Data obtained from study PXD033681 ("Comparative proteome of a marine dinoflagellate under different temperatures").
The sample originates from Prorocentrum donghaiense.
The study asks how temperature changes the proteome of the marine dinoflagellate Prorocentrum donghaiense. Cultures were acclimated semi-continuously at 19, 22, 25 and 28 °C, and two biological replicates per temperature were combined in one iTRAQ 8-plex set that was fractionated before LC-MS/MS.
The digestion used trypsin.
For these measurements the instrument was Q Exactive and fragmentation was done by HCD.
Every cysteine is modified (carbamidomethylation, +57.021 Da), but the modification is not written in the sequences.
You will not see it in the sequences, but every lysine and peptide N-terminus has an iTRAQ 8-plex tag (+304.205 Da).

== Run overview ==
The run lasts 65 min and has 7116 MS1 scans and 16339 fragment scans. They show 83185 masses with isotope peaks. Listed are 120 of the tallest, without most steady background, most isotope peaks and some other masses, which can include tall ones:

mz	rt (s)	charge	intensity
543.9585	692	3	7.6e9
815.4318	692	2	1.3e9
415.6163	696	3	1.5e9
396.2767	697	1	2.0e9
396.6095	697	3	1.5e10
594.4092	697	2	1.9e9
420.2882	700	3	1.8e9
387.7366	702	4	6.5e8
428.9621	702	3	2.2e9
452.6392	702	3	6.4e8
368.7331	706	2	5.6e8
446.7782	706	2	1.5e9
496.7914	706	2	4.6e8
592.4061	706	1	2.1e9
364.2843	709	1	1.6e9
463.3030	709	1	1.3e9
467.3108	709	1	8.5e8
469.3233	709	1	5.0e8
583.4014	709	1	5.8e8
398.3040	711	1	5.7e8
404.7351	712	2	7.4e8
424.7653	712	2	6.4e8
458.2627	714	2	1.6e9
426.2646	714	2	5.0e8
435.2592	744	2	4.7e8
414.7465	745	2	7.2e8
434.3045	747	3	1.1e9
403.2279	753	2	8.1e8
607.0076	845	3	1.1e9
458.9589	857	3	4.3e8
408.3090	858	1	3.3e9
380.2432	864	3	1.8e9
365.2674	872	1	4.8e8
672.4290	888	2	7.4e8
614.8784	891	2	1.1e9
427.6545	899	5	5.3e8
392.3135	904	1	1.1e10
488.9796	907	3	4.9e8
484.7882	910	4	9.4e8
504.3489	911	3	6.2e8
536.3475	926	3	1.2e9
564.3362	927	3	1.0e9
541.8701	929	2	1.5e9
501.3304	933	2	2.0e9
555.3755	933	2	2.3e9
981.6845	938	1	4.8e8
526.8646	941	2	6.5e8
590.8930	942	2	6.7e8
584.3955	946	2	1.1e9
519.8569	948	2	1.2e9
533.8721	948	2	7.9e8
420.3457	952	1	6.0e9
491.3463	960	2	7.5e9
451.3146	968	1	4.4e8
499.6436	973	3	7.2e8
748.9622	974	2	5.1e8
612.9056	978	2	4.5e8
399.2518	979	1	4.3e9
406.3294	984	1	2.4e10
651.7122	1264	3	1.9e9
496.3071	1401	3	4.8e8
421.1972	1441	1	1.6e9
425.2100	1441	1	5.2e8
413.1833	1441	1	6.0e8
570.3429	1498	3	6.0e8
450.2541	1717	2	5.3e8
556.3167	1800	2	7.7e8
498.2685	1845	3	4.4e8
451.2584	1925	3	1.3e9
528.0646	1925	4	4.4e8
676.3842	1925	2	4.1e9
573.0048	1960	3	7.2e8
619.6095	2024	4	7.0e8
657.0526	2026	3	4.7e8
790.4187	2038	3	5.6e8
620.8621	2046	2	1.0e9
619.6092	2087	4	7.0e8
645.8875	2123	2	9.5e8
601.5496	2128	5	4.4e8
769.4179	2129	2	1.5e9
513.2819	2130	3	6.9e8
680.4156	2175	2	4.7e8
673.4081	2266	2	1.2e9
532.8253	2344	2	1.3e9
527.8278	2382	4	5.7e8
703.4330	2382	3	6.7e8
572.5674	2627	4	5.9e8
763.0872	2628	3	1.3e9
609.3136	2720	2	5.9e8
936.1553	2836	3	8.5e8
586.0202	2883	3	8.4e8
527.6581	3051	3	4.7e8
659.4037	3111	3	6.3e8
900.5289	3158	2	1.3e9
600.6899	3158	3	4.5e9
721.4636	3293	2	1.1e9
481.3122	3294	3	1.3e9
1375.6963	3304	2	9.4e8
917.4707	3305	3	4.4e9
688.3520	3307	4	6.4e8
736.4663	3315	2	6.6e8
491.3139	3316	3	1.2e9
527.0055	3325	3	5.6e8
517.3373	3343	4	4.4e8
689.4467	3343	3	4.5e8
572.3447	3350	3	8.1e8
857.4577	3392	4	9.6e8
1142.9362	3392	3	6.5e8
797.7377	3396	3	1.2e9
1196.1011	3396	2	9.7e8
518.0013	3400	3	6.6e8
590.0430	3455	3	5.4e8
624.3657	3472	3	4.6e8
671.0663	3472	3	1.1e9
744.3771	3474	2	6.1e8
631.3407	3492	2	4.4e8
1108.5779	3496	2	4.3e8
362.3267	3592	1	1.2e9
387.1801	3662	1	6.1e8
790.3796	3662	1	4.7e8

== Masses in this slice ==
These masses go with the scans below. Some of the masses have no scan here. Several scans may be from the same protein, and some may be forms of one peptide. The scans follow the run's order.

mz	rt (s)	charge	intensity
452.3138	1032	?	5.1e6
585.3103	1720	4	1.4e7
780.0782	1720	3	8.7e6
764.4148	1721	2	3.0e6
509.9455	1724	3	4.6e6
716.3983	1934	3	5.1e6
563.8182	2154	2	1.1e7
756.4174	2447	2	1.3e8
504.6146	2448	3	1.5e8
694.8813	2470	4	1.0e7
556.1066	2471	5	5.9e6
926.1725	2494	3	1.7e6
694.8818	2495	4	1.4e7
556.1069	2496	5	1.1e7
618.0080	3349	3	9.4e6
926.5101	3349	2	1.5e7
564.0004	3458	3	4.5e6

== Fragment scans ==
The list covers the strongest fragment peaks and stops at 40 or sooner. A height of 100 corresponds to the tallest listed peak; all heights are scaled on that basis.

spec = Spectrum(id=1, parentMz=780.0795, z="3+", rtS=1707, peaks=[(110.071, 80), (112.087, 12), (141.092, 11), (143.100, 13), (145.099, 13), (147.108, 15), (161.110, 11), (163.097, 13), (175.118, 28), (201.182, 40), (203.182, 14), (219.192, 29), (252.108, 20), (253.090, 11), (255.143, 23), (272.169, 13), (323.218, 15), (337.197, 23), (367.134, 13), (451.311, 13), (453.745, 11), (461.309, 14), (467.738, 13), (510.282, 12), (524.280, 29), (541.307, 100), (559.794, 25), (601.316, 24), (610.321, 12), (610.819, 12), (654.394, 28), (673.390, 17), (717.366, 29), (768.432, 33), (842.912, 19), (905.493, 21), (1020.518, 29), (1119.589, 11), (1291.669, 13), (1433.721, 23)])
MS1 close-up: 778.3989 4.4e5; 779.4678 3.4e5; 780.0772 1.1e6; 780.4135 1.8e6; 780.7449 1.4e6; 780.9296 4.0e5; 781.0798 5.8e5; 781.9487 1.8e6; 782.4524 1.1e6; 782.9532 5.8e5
Labelled peaks: y1 +R = 175.118 | y2 +P = 272.169 | y5 +PTA = 541.307 | y6 +I = 654.394 | y7 +N = 768.432 | y8 +H = 905.493 | y9 +D = 1020.518 | y10 +V = 1119.589 | y11^2 +T = 610.819 | y12 +A = 1291.669 | b1 +R = 461.309 | b3 +PD = 673.390 | b3^2 = 337.197 | b5^2 +CT = 467.738 | b6^2 +L = 524.280 | b7^2 +A = 559.794 | b8^2 +T = 610.321 | b10 +VD = 1433.721 | b10^2 = 717.366 | b12^2 +HN = 842.912 | y2-NH3 = 255.143 | b8-H2O^2 = 601.316 | int. HN = 252.108 | int. DH = 253.090 | int. DHN = 367.134 | imm(H) = 110.071 | imm(R-NH3) = 112.087
Suggested sequence: RPDCTLATVDHNIPTAPR
Conf.: 99%
Next best: n/a

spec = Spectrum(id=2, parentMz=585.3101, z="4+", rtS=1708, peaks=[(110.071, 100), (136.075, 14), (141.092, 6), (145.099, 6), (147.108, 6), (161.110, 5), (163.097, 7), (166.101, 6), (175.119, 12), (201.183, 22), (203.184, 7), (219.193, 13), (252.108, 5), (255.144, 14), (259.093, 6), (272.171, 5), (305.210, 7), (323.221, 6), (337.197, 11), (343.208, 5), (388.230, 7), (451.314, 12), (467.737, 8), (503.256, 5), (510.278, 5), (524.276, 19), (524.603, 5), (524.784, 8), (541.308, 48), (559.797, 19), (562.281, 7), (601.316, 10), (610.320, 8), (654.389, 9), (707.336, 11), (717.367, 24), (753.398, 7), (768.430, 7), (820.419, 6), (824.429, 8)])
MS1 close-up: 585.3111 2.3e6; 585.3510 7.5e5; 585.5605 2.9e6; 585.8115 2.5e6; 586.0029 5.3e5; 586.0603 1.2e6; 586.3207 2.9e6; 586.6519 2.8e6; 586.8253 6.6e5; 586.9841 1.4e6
Same neutral mass as scan 1, at another charge and at about the same time. Recurring here: that scan's b7^2, b8^2, b10^2, y1, y2, y5, y6 and y7.
Labelled peaks: y1 +R = 175.119 | y2 +P = 272.171 | y3 +A = 343.208 | y5 +PT = 541.308 | y6 +I = 654.389 | y7 +N = 768.430 | y14^2 = 753.398 | b3^2 +RPD = 337.197 | b5^2 +CT = 467.737 | b6^2 +L = 524.276 | b7^2 +A = 559.797 | b8^2 +T = 610.320 | b10^2 +VD = 717.367 | b12^3 +HN = 562.281 | y2-NH3 = 255.144 | b8-H2O^2 = 601.316 | int. HN = 252.108 | imm(H) = 110.071 | tag ion = 305.210
Suggested sequence: RPDCTLATVDHNIPTAPR
Conf.: 99%
Next best: n/a

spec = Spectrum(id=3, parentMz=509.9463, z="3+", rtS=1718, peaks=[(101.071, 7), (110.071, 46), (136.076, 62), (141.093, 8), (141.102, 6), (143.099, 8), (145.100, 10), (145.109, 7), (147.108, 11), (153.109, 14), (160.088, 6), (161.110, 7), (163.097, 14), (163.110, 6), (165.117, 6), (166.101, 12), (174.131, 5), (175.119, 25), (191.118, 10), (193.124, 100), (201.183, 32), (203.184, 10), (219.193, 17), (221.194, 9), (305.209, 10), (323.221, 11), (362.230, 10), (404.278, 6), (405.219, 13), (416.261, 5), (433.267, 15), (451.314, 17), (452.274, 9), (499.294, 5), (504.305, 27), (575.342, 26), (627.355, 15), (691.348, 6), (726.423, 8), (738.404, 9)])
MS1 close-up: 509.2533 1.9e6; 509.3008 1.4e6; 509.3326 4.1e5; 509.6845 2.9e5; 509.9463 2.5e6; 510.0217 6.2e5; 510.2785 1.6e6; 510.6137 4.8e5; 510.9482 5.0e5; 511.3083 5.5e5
Labelled peaks: y1 +R = 175.119 | y3 +IQ = 416.261 | y5 +QM[+15.9949] = 691.348 | b1 +G = 362.230 | b2 +A = 433.267 | b3 +A = 504.305 | b4 +A = 575.342 | b5 +Y = 738.404 | y4-CH4SO = 499.294 | y5-CH4SO = 627.355 | y6-CH4SO = 726.423 | imm(Q) = 101.071 | imm(Y) = 136.076 | tag ion = 305.209
Suggested sequence: GAAAYVQM[+15.9949]IQR
Conf.: 99%
Next best: n/a

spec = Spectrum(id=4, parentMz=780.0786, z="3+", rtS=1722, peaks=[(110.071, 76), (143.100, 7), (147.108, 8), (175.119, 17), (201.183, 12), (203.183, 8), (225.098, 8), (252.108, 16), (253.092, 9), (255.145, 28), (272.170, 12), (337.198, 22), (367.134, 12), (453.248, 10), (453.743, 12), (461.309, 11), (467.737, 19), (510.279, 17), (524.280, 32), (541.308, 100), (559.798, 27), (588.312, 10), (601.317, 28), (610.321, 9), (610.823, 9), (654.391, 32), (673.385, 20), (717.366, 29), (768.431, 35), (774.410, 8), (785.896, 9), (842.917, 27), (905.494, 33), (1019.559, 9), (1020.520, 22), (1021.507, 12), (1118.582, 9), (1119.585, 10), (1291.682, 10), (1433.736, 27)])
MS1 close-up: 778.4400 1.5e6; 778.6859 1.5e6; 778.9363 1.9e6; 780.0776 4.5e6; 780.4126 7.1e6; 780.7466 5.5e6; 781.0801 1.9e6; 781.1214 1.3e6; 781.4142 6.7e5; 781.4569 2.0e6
Same neutral mass as scan 2, at another charge and at about the same time. The peaks in common include that scan's b7^2, b8^2, b10^2, y1, y2, y5, y6 and y7.
Labelled peaks: y1 +R = 175.119 | y2 +P = 272.170 | y5 +PTA = 541.308 | y6 +I = 654.391 | y7 +N = 768.431 | y8 +H = 905.494 | y8^2 = 453.248 | y9 +D = 1020.520 | y10 +V = 1119.585 | y11^2 +T = 610.823 | y12 +A = 1291.682 | b1 +R = 461.309 | b3 +PD = 673.385 | b3^2 = 337.198 | b5^2 +CT = 467.737 | b6^2 +L = 524.280 | b7 +A = 1118.582 | b7^2 = 559.798 | b8^2 +T = 610.321 | b10 +VD = 1433.736 | b10^2 = 717.366 | b11^2 +H = 785.896 | b12^2 +N = 842.917 | y2-NH3 = 255.145 | b8-H2O^2 = 601.317 | precursor-NH3^3 = 774.410 | int. DH-CO = 225.098 | int. HN = 252.108 | int. DH = 253.092 | int. DHN = 367.134 | imm(H) = 110.071
Suggested sequence: RPDCTLATVDHNIPTAPR
Conf.: 99%
Next best: n/a

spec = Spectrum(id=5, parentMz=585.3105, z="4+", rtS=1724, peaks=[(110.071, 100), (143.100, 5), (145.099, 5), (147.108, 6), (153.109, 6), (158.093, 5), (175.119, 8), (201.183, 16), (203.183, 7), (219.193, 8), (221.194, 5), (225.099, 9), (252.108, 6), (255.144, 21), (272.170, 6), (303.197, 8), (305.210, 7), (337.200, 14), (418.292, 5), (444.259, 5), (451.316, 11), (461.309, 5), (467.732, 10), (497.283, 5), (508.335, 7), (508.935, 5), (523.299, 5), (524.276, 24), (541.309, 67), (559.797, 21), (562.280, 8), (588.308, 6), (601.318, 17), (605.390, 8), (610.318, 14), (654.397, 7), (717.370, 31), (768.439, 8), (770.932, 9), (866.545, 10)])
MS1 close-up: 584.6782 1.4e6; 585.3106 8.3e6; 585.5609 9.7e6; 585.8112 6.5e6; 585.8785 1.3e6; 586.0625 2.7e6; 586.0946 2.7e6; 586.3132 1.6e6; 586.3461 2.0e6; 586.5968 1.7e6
Same neutral mass as scan 4, at another charge and at about the same time. Shared peaks include scan 4's b7^2, b8^2, b10^2, y1, y2, y5, y6 and y7.
Labelled peaks: y1 +R = 175.119 | y2 +P = 272.170 | y4 +TA = 444.259 | y5 +P = 541.309 | y6 +I = 654.397 | y7 +N = 768.439 | b1 +R = 461.309 | b3^2 +PD = 337.200 | b5^2 +CT = 467.732 | b6^2 +L = 524.276 | b7^2 +A = 559.797 | b8^2 +T = 610.318 | b10^2 +VD = 717.370 | b12^3 +HN = 562.280 | y1-NH3 = 158.093 | y2-NH3 = 255.144 | y5-H2O = 523.299 | b8-H2O^2 = 601.318 | int. HN = 252.108 | imm(H) = 110.071 | tag ion = 305.210
Suggested sequence: RPDCTLATVDHNIPTAPR
Conf.: 99%
Next best: n/a

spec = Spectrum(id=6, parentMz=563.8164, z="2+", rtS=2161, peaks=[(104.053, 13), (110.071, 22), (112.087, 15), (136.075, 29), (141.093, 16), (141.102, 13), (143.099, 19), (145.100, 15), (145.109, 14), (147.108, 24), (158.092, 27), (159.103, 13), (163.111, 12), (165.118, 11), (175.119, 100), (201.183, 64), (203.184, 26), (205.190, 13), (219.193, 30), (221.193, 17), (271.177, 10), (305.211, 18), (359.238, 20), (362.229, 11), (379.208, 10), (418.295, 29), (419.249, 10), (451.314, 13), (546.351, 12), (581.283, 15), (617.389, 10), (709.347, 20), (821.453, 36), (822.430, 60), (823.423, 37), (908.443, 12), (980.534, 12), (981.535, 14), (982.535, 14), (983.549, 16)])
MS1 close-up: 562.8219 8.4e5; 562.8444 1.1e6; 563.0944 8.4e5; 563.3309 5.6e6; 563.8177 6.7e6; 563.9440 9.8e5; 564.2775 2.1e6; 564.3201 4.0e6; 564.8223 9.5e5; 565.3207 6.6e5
Labelled peaks: y1 +R = 175.119 | y3 +GF = 379.208 | y5 +AM = 581.283 | y6 +Q = 709.347 | b1 +I = 418.295 | b2 +Q = 546.351 | b3 +A = 617.389 | y1-NH3 = 158.092 | imm(M) = 104.053 | imm(R-NH3) = 112.087 | tag ion = 305.211
Suggested sequence: IQAMGFR
Conf.: 80%
Next best: something else (20%)

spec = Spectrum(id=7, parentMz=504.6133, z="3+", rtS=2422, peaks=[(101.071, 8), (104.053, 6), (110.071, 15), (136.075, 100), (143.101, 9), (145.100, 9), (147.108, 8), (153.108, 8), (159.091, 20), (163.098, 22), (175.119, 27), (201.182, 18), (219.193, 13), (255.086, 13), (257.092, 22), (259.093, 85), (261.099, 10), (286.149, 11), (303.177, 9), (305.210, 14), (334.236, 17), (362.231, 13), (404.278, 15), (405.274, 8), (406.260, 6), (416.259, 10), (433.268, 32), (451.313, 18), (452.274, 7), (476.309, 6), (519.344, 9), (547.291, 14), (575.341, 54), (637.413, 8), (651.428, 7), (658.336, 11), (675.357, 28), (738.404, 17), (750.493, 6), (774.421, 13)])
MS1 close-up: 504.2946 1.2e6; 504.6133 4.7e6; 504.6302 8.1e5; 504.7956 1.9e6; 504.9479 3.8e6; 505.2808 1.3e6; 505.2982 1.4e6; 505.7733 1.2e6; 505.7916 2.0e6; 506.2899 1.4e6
Compared with scan 3, this peptide measures about 16.00 Da lighter. Shared peaks include scan 3's b1, b2, b4, b5, y1 and y3. Shifted by that mass: scan 3's y5 to 675.357.
Labelled peaks: y1 +R = 175.119 | y2 +Q = 303.177 | y3 +I = 416.259 | y5 +QM = 675.357 | y6 +V = 774.421 | b1 +G = 362.231 | b2 +A = 433.268 | b4 +AA = 575.341 | b5 +Y = 738.404 | y2-NH3 = 286.149 | y5-NH3 = 658.336 | a1 = 334.236 | a2 = 405.274 | a3 = 476.309 | imm(Q) = 101.071 | imm(M) = 104.053 | imm(Y) = 136.075 | tag ion = 305.210
Suggested sequence: GAAAYVQMIQR
Conf.: 99%
Next best: n/a

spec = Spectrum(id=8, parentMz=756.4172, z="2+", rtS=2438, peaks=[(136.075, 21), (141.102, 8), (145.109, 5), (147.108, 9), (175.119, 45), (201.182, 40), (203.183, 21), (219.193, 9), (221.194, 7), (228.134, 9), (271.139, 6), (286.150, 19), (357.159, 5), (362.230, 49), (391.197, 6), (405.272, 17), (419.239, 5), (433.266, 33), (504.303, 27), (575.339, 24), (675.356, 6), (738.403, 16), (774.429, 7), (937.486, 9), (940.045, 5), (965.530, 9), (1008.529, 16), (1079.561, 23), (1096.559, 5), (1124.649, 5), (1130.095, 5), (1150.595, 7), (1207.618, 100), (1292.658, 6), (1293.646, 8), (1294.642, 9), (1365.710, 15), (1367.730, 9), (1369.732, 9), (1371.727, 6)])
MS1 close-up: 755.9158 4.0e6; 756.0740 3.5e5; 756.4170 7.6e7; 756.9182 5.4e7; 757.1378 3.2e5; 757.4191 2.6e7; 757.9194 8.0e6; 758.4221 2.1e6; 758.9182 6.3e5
Same neutral mass as scan 7, at another charge and at about the same time. The peaks in common include scan 7's b1, b2, b4, b5, y1, y5 and y6.
Labelled peaks: y1 +R = 175.119 | y5 = 675.356 | y6 +V = 774.429 | y7 +Y = 937.486 | y8 +A = 1008.529 | y9 +A = 1079.561 | y10 +A = 1150.595 | b1 +G = 362.230 | b2 +A = 433.266 | b3 +A = 504.303 | b4 +A = 575.339 | b5 +Y = 738.403 | b7 +VQ = 965.530 | b8 +M = 1096.559 | y2-NH3 = 286.150 | a2 = 405.272 | int. VQ = 228.134 | int. YVQ = 391.197 | imm(Y) = 136.075
Suggested sequence: GAAAYVQMIQR
Conf.: 99%
Next best: n/a

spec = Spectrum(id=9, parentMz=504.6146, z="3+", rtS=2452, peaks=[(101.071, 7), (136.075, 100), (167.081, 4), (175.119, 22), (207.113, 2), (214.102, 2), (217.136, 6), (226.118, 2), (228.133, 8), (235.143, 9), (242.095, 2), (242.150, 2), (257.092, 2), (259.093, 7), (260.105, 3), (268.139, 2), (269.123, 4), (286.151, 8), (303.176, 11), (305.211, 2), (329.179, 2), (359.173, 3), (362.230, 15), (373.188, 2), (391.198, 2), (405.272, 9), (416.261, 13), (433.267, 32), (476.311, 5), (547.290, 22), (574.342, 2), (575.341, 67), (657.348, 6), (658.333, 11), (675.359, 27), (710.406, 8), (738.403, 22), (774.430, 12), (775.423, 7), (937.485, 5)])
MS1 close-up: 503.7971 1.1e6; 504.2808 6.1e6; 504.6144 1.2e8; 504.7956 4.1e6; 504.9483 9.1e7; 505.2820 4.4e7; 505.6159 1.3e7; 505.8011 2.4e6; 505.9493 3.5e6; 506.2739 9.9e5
Same neutral mass as scan 8, in a different charge state and at about the same time. Recurring here: scan 8's b1, b2, b4, b5, y1, y5, y6 and y7.
Labelled peaks: y1 +R = 175.119 | y2 +Q = 303.176 | y3 +I = 416.261 | y4 +M = 547.290 | y5 +Q = 675.359 | y6 +V = 774.430 | y7 +Y = 937.485 | b1 +G = 362.230 | b2 +A = 433.267 | b4 +AA = 575.341 | b5 +Y = 738.403 | y2-NH3 = 286.151 | y5-NH3 = 658.333 | a2 = 405.272 | a3 = 476.311 | a5 = 710.406 | int. VQ = 228.133 | int. IQ = 242.150 | int. QM = 260.105 | int. VQM = 359.173 | int. QMI = 373.188 | int. YVQ = 391.198 | imm(Q) = 101.071 | imm(Y) = 136.075 | tag ion = 305.211
Suggested sequence: GAAAYVQMIQR
Conf.: 99%
Next best: n/a

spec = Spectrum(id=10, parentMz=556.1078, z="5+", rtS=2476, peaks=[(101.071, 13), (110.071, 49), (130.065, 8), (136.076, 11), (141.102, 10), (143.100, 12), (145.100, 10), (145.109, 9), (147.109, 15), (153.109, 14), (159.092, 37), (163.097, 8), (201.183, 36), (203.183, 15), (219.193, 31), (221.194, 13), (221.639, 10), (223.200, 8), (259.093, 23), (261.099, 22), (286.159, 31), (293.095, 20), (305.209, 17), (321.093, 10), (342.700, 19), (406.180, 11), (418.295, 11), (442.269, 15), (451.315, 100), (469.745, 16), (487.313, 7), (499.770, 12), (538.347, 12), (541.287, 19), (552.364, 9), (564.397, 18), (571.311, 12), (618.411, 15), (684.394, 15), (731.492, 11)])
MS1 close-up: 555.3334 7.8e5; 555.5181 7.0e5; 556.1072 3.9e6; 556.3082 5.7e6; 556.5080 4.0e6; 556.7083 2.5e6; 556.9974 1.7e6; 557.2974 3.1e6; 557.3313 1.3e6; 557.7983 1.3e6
Labelled peaks: y1 +K = 451.315 | y2 +L = 564.397 | b1 +H = 442.269 | b1^2 = 221.639 | b2 +E = 571.311 | b2^2 = 286.159 | b3 +L = 684.394 | b3^2 = 342.700 | b5^2 +WQ = 499.770 | b6-H2O^2 = 541.287 | imm(Q) = 101.071 | imm(H) = 110.071 | imm(W) = 159.092 | tag ion = 305.209
Suggested sequence: HELWQTIQAHNHNADLLK
Conf.: 90%
Next best: n/a

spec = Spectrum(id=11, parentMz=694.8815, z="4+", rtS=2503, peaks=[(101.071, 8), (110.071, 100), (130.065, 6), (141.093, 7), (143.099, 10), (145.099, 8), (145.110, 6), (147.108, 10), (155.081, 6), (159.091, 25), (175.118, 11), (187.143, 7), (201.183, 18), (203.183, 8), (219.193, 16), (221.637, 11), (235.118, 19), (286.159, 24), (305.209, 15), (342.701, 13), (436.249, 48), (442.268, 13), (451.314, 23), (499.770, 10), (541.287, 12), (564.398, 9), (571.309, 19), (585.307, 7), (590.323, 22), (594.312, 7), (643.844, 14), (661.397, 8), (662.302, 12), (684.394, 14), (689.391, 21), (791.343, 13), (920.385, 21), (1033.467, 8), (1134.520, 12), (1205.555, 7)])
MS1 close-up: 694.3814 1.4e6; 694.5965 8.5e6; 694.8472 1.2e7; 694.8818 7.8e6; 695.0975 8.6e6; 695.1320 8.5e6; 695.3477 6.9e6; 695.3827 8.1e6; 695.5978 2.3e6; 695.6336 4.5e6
Same neutral mass as scan 10, at another charge and at about the same time. The peaks in common include that scan's b1^2, b2, b2^2, b3, b3^2, b5^2, y1 and y2.
Labelled peaks: y1 +K = 451.314 | y2 +L = 564.398 | b1 +H = 442.268 | b1^2 = 221.637 | b2 +E = 571.309 | b2^2 = 286.159 | b3 +L = 684.394 | b3^2 = 342.701 | b5^2 +WQ = 499.770 | b6-H2O^2 = 541.287 | imm(Q) = 101.071 | imm(H) = 110.071 | imm(W) = 159.091 | tag ion = 305.209
Suggested sequence: HELWQTIQAHNHNADLLK
Conf.: 90%
Next best: n/a

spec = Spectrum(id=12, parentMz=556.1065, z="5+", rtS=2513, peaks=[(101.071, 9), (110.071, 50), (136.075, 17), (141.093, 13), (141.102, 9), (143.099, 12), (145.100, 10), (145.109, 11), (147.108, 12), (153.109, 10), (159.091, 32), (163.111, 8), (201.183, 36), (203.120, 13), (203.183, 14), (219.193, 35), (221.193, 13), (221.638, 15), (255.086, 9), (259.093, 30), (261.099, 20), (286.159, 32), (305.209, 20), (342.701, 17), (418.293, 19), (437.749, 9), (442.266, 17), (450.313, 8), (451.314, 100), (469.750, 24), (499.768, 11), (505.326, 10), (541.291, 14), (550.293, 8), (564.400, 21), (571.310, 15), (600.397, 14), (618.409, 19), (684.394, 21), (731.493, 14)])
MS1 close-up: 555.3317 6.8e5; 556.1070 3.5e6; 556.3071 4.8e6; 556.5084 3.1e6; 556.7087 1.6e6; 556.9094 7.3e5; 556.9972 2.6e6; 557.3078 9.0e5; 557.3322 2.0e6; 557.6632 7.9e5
Same neutral mass as scan 11, at another charge and at about the same time. The peaks in common include scan 11's b1^2, b2, b2^2, b3, b3^2, b5^2, y1 and y2.
Labelled peaks: y1 +K = 451.314 | y2 +L = 564.400 | b1 +H = 442.266 | b1^2 = 221.638 | b2 +E = 571.310 | b2^2 = 286.159 | b3 +L = 684.394 | b3^2 = 342.701 | b5^2 +WQ = 499.768 | b6^2 +T = 550.293 | b6-H2O^2 = 541.291 | imm(Q) = 101.071 | imm(H) = 110.071 | imm(W) = 159.091 | tag ion = 305.209
Suggested sequence: HELWQTIQAHNHNADLLK
Conf.: 90%
Next best: n/a

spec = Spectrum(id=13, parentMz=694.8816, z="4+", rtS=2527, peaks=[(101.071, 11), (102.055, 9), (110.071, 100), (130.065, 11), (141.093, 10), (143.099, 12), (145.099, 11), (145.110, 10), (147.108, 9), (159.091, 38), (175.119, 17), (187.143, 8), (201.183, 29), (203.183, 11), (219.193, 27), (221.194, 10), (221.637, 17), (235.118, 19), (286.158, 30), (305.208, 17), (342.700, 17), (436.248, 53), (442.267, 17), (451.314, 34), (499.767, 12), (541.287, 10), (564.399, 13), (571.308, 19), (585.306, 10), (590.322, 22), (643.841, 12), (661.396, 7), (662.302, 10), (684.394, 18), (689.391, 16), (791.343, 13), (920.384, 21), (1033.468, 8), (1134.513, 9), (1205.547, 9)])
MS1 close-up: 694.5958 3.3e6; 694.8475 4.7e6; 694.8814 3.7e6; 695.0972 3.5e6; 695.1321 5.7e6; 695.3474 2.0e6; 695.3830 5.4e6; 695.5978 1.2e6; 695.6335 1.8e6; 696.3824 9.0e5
The same precursor as scan 11 and at about the same time. Shared peaks include that scan's b1^2, b2, b2^2, b3, b3^2, b5^2, y1 and y2.
Labelled peaks: y1 +K = 451.314 | y2 +L = 564.399 | b1 +H = 442.267 | b1^2 = 221.637 | b2 +E = 571.308 | b2^2 = 286.158 | b3 +L = 684.394 | b3^2 = 342.700 | b5^2 +WQ = 499.767 | b6-H2O^2 = 541.287 | imm(Q) = 101.071 | imm(E) = 102.055 | imm(H) = 110.071 | imm(W) = 159.091 | tag ion = 305.208
Suggested sequence: HELWQTIQAHNHNADLLK
Conf.: 90%
Next best: n/a

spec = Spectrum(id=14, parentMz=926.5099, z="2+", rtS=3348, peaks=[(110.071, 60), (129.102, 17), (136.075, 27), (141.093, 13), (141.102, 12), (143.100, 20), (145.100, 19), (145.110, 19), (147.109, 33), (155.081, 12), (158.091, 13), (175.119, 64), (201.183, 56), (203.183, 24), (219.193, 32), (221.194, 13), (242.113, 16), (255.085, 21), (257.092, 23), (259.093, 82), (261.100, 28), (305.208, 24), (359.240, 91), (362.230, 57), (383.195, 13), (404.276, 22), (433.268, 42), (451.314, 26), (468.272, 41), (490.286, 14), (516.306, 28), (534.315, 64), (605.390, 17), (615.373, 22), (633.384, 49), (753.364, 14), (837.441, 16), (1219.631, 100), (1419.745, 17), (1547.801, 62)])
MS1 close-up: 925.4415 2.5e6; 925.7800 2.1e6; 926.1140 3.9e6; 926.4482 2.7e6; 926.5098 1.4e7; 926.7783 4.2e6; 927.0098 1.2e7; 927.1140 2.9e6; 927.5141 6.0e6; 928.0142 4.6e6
Labelled peaks: y1 +R = 175.119 | y3 +AI = 359.240 | y7 = 837.441 | y11 = 1219.631 | y13 +TV = 1419.745 | b1 +G = 362.230 | b2 +A = 433.268 | b3 +T = 534.315 | b4 +V = 633.384 | y1-NH3 = 158.091 | b3-H2O = 516.306 | b4-H2O = 615.373 | a4 = 605.390 | int. PG = 155.081 | imm(Y) = 136.075
Suggested sequence: GATVPGVESLYDAIR
Conf.: 99%
Next best: n/a

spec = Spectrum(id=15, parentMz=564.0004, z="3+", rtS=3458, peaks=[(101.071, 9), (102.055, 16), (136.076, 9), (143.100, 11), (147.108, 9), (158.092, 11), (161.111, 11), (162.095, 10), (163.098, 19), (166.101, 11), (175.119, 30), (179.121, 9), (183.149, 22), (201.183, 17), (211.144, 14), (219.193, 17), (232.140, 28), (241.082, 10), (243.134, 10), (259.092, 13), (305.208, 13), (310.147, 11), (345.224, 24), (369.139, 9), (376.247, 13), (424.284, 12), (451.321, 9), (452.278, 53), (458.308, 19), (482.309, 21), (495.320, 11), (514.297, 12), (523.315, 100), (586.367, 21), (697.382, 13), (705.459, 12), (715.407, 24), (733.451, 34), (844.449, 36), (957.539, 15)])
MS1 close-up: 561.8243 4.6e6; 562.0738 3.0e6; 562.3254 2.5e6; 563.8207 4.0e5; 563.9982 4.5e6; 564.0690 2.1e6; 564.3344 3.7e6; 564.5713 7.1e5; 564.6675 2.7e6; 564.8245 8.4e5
Labelled peaks: y1 +R = 175.119 | y2 +G = 232.140 | y3 +L = 345.224 | y4 +I = 458.308 | y5 +Q = 586.367 | y6 +E = 715.407 | y7 +E = 844.449 | y8 +L = 957.539 | b1 +F = 452.278 | b2 +A = 523.315 | b4 +PL = 733.451 | y1-NH3 = 158.092 | a1 = 424.284 | a2 = 495.320 | a4 = 705.459 | int. PL-CO = 183.149 | int. PL = 211.144 | int. EE-H2O = 241.082 | int. LE = 243.134 | int. EE = 259.092 | imm(Q) = 101.071 | imm(E) = 102.055
Suggested sequence: FAPLLEEQILGR
Conf.: 99%
Next best: n/a

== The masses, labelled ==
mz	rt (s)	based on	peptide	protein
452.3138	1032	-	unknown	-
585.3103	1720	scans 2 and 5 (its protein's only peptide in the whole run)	RPDCTLATVDHNIPTAPR	3-isopropylmalate dehydratase (A0ABN9X8V9) (rests on one peptide)
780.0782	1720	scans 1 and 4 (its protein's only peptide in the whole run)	RPDCTLATVDHNIPTAPR	3-isopropylmalate dehydratase (A0ABN9X8V9) (rests on one peptide)
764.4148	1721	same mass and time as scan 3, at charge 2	GAAAYVQM[+15.9949]IQR	isocitrate lyase (A0ABN9U5Q3)
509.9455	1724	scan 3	GAAAYVQM[+15.9949]IQR	isocitrate lyase (A0ABN9U5Q3)
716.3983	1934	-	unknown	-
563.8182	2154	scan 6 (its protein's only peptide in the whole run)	IQAMGFR (uncertain)	Photosynthesis system II assembly factor Ycf48/Hcf136-like domain-containing protein (A0ABN9TTD9), if the peptide is right (rests on one peptide)
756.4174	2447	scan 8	GAAAYVQMIQR	isocitrate lyase (A0ABN9U5Q3)
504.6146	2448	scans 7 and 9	GAAAYVQMIQR	isocitrate lyase (A0ABN9U5Q3)
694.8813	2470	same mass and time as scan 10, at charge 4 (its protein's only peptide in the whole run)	HELWQTIQAHNHNADLLK	Uncharacterized protein (A0ABN9T399) (rests on one peptide)
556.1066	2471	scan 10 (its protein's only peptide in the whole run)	HELWQTIQAHNHNADLLK	Uncharacterized protein (A0ABN9T399) (rests on one peptide)
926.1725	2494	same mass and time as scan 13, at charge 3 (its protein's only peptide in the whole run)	HELWQTIQAHNHNADLLK	Uncharacterized protein (A0ABN9T399) (rests on one peptide)
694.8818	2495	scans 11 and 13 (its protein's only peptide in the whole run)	HELWQTIQAHNHNADLLK	Uncharacterized protein (A0ABN9T399) (rests on one peptide)
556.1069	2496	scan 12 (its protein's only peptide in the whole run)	HELWQTIQAHNHNADLLK	Uncharacterized protein (A0ABN9T399) (rests on one peptide)
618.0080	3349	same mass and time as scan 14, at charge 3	GATVPGVESLYDAIR	isocitrate lyase (A0ABN9U5Q3)
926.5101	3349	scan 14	GATVPGVESLYDAIR	isocitrate lyase (A0ABN9U5Q3)
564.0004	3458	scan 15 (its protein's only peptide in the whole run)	FAPLLEEQILGR	AAA+ ATPase domain-containing protein (A0ABN9R6F1) (rests on one peptide)

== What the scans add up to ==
- Scans 3, 7, 8, 9 and 14: 2 peptides of isocitrate lyase (PCOR1329_LOCUS45473, A0ABN9U5Q3, Prorocentrum cordatum). These scans cover residues 291-305 and 488-498 of its 860 residues.